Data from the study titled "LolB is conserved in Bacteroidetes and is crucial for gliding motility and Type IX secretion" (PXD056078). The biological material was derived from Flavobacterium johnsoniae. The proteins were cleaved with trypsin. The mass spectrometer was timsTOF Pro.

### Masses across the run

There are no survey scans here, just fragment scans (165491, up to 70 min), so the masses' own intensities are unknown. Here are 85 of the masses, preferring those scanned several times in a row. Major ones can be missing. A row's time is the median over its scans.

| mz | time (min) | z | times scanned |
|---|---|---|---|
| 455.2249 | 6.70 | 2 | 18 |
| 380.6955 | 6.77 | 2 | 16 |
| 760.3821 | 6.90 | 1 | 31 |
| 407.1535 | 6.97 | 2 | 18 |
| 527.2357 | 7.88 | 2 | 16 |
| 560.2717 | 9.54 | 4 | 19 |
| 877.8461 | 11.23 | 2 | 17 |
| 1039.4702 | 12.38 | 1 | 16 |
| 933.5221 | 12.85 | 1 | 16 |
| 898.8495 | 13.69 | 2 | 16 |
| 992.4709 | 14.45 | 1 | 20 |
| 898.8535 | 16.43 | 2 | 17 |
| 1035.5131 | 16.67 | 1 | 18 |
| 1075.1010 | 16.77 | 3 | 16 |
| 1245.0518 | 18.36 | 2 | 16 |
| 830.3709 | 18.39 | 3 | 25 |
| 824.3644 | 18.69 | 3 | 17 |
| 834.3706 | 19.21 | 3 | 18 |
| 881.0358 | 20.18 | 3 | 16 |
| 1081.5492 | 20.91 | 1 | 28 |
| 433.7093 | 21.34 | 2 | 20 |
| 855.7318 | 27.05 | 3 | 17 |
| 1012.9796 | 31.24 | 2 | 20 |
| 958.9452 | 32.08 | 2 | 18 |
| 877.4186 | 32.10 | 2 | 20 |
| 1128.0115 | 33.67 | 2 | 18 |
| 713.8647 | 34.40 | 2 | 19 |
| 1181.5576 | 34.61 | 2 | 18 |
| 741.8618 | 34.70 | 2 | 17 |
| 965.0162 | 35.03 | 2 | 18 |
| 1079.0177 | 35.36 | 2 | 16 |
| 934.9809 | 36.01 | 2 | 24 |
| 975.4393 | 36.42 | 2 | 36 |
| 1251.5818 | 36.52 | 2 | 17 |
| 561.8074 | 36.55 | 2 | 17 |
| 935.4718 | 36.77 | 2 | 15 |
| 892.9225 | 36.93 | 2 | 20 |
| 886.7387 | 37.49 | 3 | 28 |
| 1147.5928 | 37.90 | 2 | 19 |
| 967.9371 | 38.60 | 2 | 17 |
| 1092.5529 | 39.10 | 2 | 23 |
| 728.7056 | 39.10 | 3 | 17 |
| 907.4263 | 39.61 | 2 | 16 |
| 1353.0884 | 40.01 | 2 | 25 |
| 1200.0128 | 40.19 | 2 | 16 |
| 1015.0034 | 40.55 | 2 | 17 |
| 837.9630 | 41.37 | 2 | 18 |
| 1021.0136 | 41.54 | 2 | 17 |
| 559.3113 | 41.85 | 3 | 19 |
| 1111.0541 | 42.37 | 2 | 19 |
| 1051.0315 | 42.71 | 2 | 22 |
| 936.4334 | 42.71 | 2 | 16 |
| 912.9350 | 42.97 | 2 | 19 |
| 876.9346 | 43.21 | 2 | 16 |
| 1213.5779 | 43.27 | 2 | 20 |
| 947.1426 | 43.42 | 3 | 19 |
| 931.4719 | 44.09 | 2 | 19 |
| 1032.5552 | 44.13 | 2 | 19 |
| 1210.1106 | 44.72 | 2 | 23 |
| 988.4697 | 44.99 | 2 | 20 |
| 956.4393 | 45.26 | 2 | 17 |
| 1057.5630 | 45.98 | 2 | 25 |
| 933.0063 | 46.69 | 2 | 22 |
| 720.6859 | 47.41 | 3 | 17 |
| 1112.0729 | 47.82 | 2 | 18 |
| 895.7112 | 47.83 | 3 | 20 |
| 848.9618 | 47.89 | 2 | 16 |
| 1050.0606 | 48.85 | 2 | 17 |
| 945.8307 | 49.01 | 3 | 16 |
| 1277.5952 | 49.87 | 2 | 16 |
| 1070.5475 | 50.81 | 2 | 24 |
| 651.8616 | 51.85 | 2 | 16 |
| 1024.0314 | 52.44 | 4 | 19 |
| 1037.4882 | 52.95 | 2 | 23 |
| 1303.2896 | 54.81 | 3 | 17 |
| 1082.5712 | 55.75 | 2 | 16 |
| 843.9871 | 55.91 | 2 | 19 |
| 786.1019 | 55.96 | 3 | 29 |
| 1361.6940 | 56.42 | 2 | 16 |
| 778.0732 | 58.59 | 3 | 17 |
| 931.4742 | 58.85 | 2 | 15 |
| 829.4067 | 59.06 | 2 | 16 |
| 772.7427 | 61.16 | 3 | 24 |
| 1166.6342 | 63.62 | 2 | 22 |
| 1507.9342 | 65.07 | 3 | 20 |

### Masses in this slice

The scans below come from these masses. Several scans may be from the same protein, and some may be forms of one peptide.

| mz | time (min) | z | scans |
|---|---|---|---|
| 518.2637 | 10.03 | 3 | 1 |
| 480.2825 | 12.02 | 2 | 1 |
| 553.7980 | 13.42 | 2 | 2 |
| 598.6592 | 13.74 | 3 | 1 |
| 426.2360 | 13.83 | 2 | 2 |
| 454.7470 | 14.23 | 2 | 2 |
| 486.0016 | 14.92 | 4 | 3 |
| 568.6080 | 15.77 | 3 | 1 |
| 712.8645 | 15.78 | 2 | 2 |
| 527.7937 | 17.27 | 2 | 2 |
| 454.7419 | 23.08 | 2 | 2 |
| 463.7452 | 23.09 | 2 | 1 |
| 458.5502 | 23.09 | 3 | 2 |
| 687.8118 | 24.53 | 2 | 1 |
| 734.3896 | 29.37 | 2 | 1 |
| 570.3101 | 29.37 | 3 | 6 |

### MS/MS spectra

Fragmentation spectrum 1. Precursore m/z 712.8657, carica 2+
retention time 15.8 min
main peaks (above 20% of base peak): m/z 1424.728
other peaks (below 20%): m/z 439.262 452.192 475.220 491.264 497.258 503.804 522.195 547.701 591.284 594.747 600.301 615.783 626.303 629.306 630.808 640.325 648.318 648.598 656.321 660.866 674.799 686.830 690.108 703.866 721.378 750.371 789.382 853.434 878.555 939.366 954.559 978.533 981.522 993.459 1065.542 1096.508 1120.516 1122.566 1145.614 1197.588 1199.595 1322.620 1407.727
ID: INTDKNIEGHQR, probability 99%
From: Ribosomal subunit interface protein (SAMN05444388_101605, A0A1M5GXE8)
Assigned peaks: 491.264 is y8++, 497.258 is y4+, 626.303 is y5+, 656.321 is y11++, 703.866 is prec-H2O++, 721.378 is y6-H2O+, 853.434 is y7+, 981.522 is y8+, 1122.566 is b10+, 1197.588 is y10+, 1424.728 is prec+

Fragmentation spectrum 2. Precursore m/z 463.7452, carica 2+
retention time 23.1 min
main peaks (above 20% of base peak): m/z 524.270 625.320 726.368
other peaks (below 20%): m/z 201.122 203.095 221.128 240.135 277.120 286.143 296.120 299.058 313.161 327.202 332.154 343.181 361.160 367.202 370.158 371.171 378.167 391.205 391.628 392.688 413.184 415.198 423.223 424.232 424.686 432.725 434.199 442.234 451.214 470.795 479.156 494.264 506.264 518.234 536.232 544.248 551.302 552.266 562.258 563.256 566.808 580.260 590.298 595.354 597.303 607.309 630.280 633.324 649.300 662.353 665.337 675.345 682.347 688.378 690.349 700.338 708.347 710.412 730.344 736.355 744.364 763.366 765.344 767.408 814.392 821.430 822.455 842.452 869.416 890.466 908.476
ID: SLTTTFEK, probability 95%
From: Ribosomal subunit interface protein (SAMN05444388_101605, A0A1M5GXE8)
Assigned peaks: 201.122 is b2+, 277.120 is int(FE), 313.161 is y5++, 378.167 is int(TFE), 423.223 is y3+, 451.214 is int(TTTF), 506.264 is y4-H2O+, 524.270 is y4+, 607.309 is y5-H2O+, 625.320 is y5+, 633.324 is b6-H2O+, 708.347 is y6-H2O+, 726.368 is y6+, 821.430 is y7-H2O+

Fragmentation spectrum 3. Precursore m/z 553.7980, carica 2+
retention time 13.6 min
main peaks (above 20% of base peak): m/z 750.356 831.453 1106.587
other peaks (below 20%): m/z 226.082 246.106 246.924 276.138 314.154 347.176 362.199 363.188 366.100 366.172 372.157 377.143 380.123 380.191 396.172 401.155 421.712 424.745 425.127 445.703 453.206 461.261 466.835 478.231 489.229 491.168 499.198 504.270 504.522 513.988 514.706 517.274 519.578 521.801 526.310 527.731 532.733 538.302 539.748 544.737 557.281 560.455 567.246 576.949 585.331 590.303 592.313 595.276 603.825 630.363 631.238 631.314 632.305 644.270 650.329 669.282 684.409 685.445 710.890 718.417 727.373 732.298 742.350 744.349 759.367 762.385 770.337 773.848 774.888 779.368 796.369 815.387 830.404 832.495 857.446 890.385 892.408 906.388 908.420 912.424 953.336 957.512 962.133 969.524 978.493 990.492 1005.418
ID: M[Oxidation]KIQINTDK, probability 90%
From: Ribosomal subunit interface protein (SAMN05444388_101605, A0A1M5GXE8)
Assigned peaks: 276.138 is b2+, 363.188 is y3+, 517.274 is b4+, 590.303 is y5+, 630.363 is b5+, 727.373 is b6-NH3+, 831.453 is y7+, 1106.587 is prec+

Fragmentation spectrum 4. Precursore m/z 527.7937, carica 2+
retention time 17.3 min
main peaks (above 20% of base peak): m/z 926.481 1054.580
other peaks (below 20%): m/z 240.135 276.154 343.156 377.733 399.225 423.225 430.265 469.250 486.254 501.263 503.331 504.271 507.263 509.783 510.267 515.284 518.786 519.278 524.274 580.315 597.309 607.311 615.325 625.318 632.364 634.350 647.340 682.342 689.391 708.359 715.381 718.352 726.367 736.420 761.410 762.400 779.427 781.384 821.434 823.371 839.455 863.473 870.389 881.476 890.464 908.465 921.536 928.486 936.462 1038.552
Compared with scan 2, the neutral mass is about 128.10 Da heavier. Shared peaks include scan 2's y3+, y4+, y5+ and y6+.
ID: KSLTTTFEK, probability 99%
From: Ribosomal subunit interface protein (SAMN05444388_101605, A0A1M5GXE8)
Assigned peaks: 276.154 is y2+, 423.225 is y3+, 430.265 is b4+, 518.786 is prec-H2O++, 519.278 is prec-NH3++, 524.274 is y4+, 607.311 is y5-H2O+, 615.325 is b6-NH3+, 625.318 is y5+, 632.364 is b6+, 708.359 is y6-H2O+, 726.367 is y6+, 761.410 is b7-H2O+, 762.400 is b7-NH3+, 779.427 is b7+, 821.434 is y7-H2O+, 839.455 is y7+, 890.464 is b8-H2O+, 908.465 is b8+, 926.481 is y8+, 1054.580 is prec+

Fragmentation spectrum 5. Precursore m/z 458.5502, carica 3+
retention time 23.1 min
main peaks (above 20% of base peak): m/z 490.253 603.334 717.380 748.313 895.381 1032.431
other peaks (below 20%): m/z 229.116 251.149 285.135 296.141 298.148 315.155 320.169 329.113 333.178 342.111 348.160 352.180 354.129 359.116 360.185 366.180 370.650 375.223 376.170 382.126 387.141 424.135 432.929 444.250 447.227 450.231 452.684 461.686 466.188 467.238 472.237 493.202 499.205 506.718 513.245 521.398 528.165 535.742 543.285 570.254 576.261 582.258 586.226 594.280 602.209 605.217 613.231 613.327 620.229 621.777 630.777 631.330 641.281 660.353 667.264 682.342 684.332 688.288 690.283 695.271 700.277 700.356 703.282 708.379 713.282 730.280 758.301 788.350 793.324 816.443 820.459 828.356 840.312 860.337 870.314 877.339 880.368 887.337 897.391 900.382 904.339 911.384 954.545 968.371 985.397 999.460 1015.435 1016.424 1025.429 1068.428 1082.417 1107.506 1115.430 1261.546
ID: IEVHFGDENGEK, probability 99%
From: Ribosomal subunit interface protein (SAMN05444388_101605, A0A1M5GXE8)
Assigned peaks: 333.178 is y3+, 366.180 is int(EVH), 447.227 is y4+, 513.245 is int(EVHF), 576.261 is y5+, 621.777 is y11-H2O++, 630.777 is y11++, 748.313 is y7+, 895.381 is y8+, 1032.431 is y9+

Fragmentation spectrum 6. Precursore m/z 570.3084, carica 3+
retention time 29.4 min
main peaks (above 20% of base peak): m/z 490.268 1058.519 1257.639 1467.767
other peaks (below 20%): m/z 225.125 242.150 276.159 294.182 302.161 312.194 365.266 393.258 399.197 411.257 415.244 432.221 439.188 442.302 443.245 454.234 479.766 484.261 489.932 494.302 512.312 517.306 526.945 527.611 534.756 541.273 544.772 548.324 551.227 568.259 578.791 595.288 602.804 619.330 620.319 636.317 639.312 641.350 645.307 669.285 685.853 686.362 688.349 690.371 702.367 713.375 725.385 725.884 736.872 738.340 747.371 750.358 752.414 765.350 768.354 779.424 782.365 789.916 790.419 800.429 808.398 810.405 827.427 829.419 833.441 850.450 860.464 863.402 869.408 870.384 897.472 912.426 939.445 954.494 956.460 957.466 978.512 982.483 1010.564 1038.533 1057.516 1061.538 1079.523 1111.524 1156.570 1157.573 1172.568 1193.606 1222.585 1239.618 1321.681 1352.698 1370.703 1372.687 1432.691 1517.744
ID: LQPITVTEHAETLEK, probability 99%
From: Ribosomal subunit interface protein (SAMN05444388_101605, A0A1M5GXE8)
Assigned peaks: 225.125 is b2-NH3+, 242.150 is b2+, 276.159 is y2+, 294.182 is int(PIT-H2O), 312.194 is int(PIT), 411.257 is int(PITV), 578.791 is y10++, 619.330 is y5+, 620.319 is y11-H2O++, 641.350 is int(PITVTE), 685.853 is y12++, 690.371 is y6+, 725.385 is y13-H2O++, 725.884 is y13-NH3++, 789.916 is y14-NH3++, 810.405 is y7-NH3+, 827.427 is y7+, 939.445 is y8-NH3+, 956.460 is y8+, 1057.516 is y9+, 1156.570 is y10+, 1239.618 is y11-H2O+, 1257.639 is y11+, 1352.698 is y12-H2O+, 1370.703 is y12+, 1467.767 is y13+

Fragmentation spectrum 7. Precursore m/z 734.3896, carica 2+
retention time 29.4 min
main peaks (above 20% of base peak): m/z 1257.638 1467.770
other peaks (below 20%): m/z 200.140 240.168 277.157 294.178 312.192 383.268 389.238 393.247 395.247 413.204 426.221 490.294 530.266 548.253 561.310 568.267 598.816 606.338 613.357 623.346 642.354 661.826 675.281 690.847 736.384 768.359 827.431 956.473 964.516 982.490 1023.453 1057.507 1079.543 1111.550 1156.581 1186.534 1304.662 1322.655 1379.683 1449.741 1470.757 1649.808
Against scan 6, this peptide measures about 241.14 Da lighter. Shared peaks include scan 6's y7+, y8+, y9+, y10+ and y11+.
ID: PITVTEHAETLEK, probability 99%
From: Ribosomal subunit interface protein (SAMN05444388_101605, A0A1M5GXE8)
Assigned peaks: 294.178 is b3-H2O+, 312.192 is b3+, 389.238 is y3+, 393.247 is b4-H2O+, 490.294 is y4+, 623.346 is b6-H2O+, 827.431 is y7+, 956.473 is y8+, 1057.507 is y9+, 1079.543 is b10+, 1156.581 is y10+, 1257.638 is y11+, 1467.770 is prec+

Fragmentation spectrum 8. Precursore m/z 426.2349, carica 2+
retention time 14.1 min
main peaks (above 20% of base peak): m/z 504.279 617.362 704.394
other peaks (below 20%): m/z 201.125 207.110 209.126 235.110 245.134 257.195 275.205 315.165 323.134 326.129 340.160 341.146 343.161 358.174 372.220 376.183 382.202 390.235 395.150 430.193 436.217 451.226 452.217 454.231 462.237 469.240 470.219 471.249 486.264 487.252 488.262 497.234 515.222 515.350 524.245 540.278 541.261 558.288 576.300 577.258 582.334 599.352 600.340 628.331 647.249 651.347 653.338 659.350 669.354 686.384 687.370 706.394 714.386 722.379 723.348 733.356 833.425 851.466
ID: FSLNDKK, probability 99%
From: Ribosomal subunit interface protein (SAMN05444388_101605, A0A1M5GXE8)
Assigned peaks: 201.125 is int(SL), 207.110 is a2+, 235.110 is b2+, 257.195 is y2-H2O+, 275.205 is y2+, 315.165 is int(SLN), 343.161 is int(LND), 358.174 is int(NDK), 372.220 is y3-H2O+, 390.235 is y3+, 430.193 is int(SLND), 462.237 is b4+, 486.264 is y4-H2O+, 487.252 is y4-NH3+, 504.279 is y4+, 577.258 is b5+, 599.352 is y5-H2O+, 600.340 is y5-NH3+, 617.362 is y5+, 686.384 is y6-H2O+, 687.370 is y6-NH3+, 704.394 is y6+, 851.466 is prec+

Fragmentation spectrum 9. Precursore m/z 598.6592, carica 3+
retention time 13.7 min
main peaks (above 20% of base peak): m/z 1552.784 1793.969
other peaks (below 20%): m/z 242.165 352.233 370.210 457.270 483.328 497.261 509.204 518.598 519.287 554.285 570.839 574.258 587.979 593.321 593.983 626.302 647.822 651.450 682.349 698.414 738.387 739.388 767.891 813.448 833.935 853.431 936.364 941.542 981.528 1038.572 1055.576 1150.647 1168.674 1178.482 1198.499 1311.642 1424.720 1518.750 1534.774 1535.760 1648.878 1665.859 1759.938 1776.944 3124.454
Compared with scan 1, the neutral mass is about 369.24 Da heavier. Shared peaks include scan 1's y4+, y5+, y7+ and y8+.
ID: KIQINTDKNIEGHQR, probability 99%
From: Ribosomal subunit interface protein (SAMN05444388_101605, A0A1M5GXE8)
Assigned peaks: 242.165 is b4++, 352.233 is b3-H2O+, 483.328 is b4+, 497.261 is y4+, 519.287 is b9-H2O++, 626.302 is y5+, 647.822 is y11-NH3++, 698.414 is b6+, 739.388 is y6+, 767.891 is y13-H2O++, 813.448 is b7+, 853.431 is y7+, 941.542 is b8+, 981.528 is y8+, 1038.572 is b9-NH3+, 1055.576 is b9+, 1150.647 is b10-H2O+, 1168.674 is b10+, 1311.642 is y11+, 1424.720 is y12+, 1534.774 is y13-H2O+, 1535.760 is y13-NH3+, 1552.784 is y13+, 1665.859 is y14+, 1793.969 is prec+

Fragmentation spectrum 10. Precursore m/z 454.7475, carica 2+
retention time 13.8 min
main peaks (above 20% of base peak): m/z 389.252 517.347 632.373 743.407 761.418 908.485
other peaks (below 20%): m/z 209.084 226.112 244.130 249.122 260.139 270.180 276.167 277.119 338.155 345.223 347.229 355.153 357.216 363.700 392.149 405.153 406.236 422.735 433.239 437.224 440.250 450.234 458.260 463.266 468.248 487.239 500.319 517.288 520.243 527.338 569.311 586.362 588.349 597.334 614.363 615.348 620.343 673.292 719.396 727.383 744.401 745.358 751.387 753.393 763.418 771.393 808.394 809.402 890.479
ID: FEDKITR, probability 99%
From: Ribosomal subunit interface protein (SAMN05444388_101605, A0A1M5GXE8)
Assigned peaks: 244.130 is int(DK), 249.122 is a2+, 276.167 is y2+, 277.119 is b2+, 357.216 is int(DKI), 389.252 is y3+, 392.149 is b3+, 458.260 is int(DKIT), 500.319 is y4-NH3+, 517.347 is y4+, 520.243 is b4+, 614.363 is y5-H2O+, 615.348 is y5-NH3+, 632.373 is y5+, 743.407 is y6-H2O+, 761.418 is y6+, 908.485 is prec+

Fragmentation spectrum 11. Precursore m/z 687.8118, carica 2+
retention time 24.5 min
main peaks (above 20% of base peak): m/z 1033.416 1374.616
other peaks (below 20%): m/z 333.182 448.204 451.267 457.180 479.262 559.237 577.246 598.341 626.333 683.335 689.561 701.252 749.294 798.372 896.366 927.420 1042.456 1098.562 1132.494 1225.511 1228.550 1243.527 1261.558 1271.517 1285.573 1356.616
Against scan 5, this peptide measures about 0.98 Da heavier. Shared peaks include that scan's y3+. Shifted by that mass: scan 5's y4+ to 448.204, y5+ to 577.246, y7+ to 749.294, y8+ to 896.366, y9+ to 1033.416.
ID: IEVHFGDEN[Deamidated]GEK, probability 99%
From: Ribosomal subunit interface protein (SAMN05444388_101605, A0A1M5GXE8)
Assigned peaks: 333.182 is y3+, 448.204 is y4+, 451.267 is a4+, 457.180 is int(HFGD), 479.262 is b4+, 559.237 is y5-H2O+, 577.246 is y5+, 626.333 is b5+, 749.294 is y7+, 798.372 is b7+, 896.366 is y8+, 927.420 is b8+, 1033.416 is y9+, 1042.456 is b9+, 1132.494 is y10+, 1243.527 is y11-H2O+, 1374.616 is prec+

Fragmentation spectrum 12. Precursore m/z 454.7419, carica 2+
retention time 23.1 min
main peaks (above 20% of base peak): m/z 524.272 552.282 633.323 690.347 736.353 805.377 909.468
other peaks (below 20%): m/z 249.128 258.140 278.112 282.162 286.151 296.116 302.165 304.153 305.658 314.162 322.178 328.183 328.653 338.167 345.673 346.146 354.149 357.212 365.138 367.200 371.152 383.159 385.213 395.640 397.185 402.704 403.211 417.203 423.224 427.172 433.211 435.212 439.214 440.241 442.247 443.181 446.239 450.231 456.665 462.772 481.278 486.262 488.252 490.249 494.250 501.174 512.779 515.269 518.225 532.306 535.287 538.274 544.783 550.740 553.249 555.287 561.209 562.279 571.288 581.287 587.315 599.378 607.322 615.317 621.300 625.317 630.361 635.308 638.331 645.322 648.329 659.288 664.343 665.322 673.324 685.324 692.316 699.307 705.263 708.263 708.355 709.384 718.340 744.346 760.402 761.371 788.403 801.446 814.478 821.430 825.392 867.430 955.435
Relative to scan 2, this peptide measures about 18.01 Da lighter. The peaks in common include that scan's y3+, y4+ and y5+. Moved by the same mass: that scan's y6+ to 708.355.
ID: SLT[Dehydrated]TTFEK, probability 80% / SLTT[Dehydrated]TFEK, probability 10%
The doubt is over which residue is modified.
From: Ribosomal subunit interface protein (SAMN05444388_101605, A0A1M5GXE8)
Assigned peaks (top candidate): 258.140 is y2-H2O+, 304.153 is y5-H2O++, 345.673 is y6-H2O++, 357.212 is a4+, 367.200 is b4-H2O+, 385.213 is b4+, 402.704 is y7-NH3++, 423.224 is y3+, 433.211 is int(T[Dehydrated]TTF), 486.262 is b5+, 524.272 is y4+, 615.317 is b6-H2O+, 625.317 is y5+, 633.323 is b6+, 690.347 is y6-H2O+, 708.355 is y6+, 744.346 is b7-H2O+, 821.430 is y7+

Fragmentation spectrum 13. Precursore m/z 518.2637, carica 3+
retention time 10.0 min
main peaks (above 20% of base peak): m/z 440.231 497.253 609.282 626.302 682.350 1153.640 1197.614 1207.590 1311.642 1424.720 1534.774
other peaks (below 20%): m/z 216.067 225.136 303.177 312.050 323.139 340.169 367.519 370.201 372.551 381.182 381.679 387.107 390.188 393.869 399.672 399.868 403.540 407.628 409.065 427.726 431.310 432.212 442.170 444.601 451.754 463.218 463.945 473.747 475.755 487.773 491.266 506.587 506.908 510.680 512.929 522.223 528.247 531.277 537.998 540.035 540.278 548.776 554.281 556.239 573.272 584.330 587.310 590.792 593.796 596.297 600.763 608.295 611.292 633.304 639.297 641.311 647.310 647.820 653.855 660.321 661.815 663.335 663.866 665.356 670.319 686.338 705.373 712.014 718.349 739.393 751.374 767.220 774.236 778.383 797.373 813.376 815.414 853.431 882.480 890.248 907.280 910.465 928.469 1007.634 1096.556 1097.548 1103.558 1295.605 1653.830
Relative to scan 1, the neutral mass is about 128.05 Da heavier. Shared peaks include scan 1's y4+, y5+, y7+, y8++ and y10+.
ID: QINTDKNIEGHQR, probability 99%
From: Ribosomal subunit interface protein (SAMN05444388_101605, A0A1M5GXE8)
Assigned peaks: 303.177 is y2+, 370.201 is y6++, 440.231 is y3+, 491.266 is y8++, 497.253 is y4+, 548.776 is y9++, 590.792 is y10-NH3++, 608.295 is y5-H2O+, 609.282 is y5-NH3+, 626.302 is y5+, 647.310 is y11-H2O++, 647.820 is y11-NH3++, 682.350 is b6-H2O+, 739.393 is y6+, 797.373 is b7-NH3+, 853.431 is y7+, 910.465 is b8-NH3+, 1096.556 is y9+, 1197.614 is y10+, 1311.642 is y11+, 1424.720 is y12+

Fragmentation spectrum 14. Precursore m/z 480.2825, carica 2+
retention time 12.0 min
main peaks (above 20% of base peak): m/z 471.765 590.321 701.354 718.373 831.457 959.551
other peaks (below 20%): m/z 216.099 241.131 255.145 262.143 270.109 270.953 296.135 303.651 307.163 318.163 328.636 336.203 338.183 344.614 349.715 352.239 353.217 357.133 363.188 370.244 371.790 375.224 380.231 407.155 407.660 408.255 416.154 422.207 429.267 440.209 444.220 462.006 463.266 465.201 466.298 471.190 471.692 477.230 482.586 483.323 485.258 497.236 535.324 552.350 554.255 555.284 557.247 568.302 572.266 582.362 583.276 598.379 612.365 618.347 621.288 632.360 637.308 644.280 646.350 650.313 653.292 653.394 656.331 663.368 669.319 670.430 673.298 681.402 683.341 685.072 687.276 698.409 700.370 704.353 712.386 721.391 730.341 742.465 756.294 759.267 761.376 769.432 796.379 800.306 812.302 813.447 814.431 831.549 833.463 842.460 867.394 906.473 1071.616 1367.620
Relative to scan 9, this peptide measures about 834.41 Da lighter. Shared peaks include that scan's b4+, b6+ and b7+. Moved by the same mass: scan 9's y11+ to 477.230 (y4+ here), y12+ to 590.321 (y5+ here), y13+ to 718.373 (y6+ here), y14+ to 831.457 (y7+ here).
ID: KIQINTDK, probability 99%
From: Ribosomal subunit interface protein (SAMN05444388_101605, A0A1M5GXE8)
Assigned peaks: 216.099 is int(NT), 262.143 is y2+, 349.715 is b6++, 352.239 is b3-H2O+, 353.217 is b3-NH3+, 363.188 is y3+, 370.244 is b3+, 466.298 is b4-NH3+, 471.765 is prec-NH3++, 477.230 is y4+, 483.323 is b4+, 590.321 is y5+, 681.402 is b6-NH3+, 698.409 is b6+, 700.370 is y6-H2O+, 701.354 is y6-NH3+, 718.373 is y6+, 813.447 is b7+, 814.431 is y7-NH3+, 831.457 is y7+, 959.551 is prec+

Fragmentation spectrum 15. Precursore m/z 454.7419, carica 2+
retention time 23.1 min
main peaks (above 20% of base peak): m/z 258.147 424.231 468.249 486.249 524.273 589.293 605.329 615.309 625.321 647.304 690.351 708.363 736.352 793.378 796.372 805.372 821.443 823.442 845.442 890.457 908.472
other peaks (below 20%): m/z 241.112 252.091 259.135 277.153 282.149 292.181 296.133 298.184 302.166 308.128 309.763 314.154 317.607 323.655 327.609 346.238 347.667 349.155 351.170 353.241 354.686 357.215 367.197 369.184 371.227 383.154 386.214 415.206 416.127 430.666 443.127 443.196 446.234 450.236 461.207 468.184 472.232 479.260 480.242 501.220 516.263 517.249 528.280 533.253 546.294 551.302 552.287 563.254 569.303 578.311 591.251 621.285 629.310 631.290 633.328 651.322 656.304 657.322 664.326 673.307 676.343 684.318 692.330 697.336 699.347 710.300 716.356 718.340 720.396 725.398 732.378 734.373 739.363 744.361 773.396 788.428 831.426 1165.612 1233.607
Compared with scan 2, this peptide measures about 18.01 Da lighter. Shared peaks include that scan's y4+ and y5+. Moved by the same mass: scan 2's y6+ to 708.363.
ID: SLT[Dehydrated]TTFEK, probability 85%
From: Ribosomal subunit interface protein (SAMN05444388_101605, A0A1M5GXE8)
Assigned peaks: 258.147 is y2-H2O+, 354.686 is y6++, 367.197 is b4-H2O+, 446.234 is prec-NH3++, 468.249 is b5-H2O+, 486.249 is b5+, 524.273 is y4+, 605.329 is a6+, 615.309 is b6-H2O+, 625.321 is y5+, 633.328 is b6+, 690.351 is y6-H2O+, 708.363 is y6+, 744.361 is b7-H2O+, 821.443 is y7+, 908.472 is prec+

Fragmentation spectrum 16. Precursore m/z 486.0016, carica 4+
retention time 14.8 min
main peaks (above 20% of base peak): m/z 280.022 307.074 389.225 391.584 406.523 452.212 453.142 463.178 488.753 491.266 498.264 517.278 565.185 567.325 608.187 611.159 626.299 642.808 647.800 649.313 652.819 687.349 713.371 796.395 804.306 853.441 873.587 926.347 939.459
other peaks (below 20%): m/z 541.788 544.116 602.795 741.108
Relative to scan 13, this peptide measures about 388.21 Da heavier. The peaks in common include that scan's y5+, y7+ and y8++.
ID: M[Oxidation]KIQINTDKNIEGHQR, probability 90%
From: Ribosomal subunit interface protein (SAMN05444388_101605, A0A1M5GXE8)
Assigned peaks: 389.225 is b3+, 491.266 is y8++, 517.278 is b4+, 626.299 is y5+, 647.800 is y11-NH3++, 853.441 is y7+

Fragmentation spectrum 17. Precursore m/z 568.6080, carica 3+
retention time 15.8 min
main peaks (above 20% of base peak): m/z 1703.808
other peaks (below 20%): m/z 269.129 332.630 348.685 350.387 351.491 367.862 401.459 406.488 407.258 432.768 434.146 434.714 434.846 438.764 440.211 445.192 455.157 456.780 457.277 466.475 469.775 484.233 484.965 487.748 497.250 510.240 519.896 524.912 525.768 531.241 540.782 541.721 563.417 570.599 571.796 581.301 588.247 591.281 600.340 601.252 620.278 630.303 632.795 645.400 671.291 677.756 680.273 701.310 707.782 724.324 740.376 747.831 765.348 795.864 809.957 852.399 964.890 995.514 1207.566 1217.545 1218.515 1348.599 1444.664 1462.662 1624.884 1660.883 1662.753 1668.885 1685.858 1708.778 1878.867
ID: IQINTDKNIEGHQR with a calcium ion in place of two protons (+37.947 Da) (unlocalised), probability 40%
From: Ribosomal subunit interface protein (SAMN05444388_101605, A0A1M5GXE8), if the peptide is right
Assigned peaks: 332.630 is y5++, 497.250 is y4+, 510.240 is y8++, 632.795 is b11++, 765.348 is b13++, 795.864 is y13++, 1207.566 is b10+, 1217.545 is y10-H2O+, 1218.515 is y10-NH3+, 1444.664 is y12-H2O+, 1462.662 is y12+, 1703.808 is prec+

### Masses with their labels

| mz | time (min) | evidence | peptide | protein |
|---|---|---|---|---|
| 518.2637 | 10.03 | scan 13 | QINTDKNIEGHQR | Ribosomal subunit interface protein (A0A1M5GXE8) |
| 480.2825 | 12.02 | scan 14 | KIQINTDK | Ribosomal subunit interface protein (A0A1M5GXE8) |
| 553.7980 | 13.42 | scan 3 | M[Oxidation]KIQINTDK | Ribosomal subunit interface protein (A0A1M5GXE8) |
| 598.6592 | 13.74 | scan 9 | KIQINTDKNIEGHQR | Ribosomal subunit interface protein (A0A1M5GXE8) |
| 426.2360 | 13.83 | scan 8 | FSLNDKK | Ribosomal subunit interface protein (A0A1M5GXE8) |
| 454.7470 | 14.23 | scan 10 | FEDKITR | Ribosomal subunit interface protein (A0A1M5GXE8) |
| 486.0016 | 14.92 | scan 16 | M[Oxidation]KIQINTDKNIEGHQR | Ribosomal subunit interface protein (A0A1M5GXE8) |
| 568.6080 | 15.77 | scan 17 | IQINTDKNIEGHQR and a calcium ion in place of two protons (+37.947 Da), position not fixed by the fragments (only a guess) | Ribosomal subunit interface protein (A0A1M5GXE8), if the peptide is right |
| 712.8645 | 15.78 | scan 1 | INTDKNIEGHQR | Ribosomal subunit interface protein (A0A1M5GXE8) |
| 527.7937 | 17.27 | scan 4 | KSLTTTFEK | Ribosomal subunit interface protein (A0A1M5GXE8) |
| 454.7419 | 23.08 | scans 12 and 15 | SLT[Dehydrated]TTFEK | Ribosomal subunit interface protein (A0A1M5GXE8) |
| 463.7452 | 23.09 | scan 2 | SLTTTFEK | Ribosomal subunit interface protein (A0A1M5GXE8) |
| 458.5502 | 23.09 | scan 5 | IEVHFGDENGEK | Ribosomal subunit interface protein (A0A1M5GXE8) |
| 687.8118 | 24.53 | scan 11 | IEVHFGDEN[Deamidated]GEK | Ribosomal subunit interface protein (A0A1M5GXE8) |
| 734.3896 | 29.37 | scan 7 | PITVTEHAETLEK | Ribosomal subunit interface protein (A0A1M5GXE8) |
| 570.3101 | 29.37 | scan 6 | LQPITVTEHAETLEK | Ribosomal subunit interface protein (A0A1M5GXE8) |

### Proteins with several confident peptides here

- Scans 1, 2, 3, 4, 5, 6, 7, 8, 9, 10, 11, 12, 13, 14, 15 and 16: 13 peptides of Ribosomal subunit interface protein (SAMN05444388_101605, A0A1M5GXE8). These scans cover residues 1-16, 32-57, 67-81 and 92-100 of its 104 residues. Scan 17 may belong here too.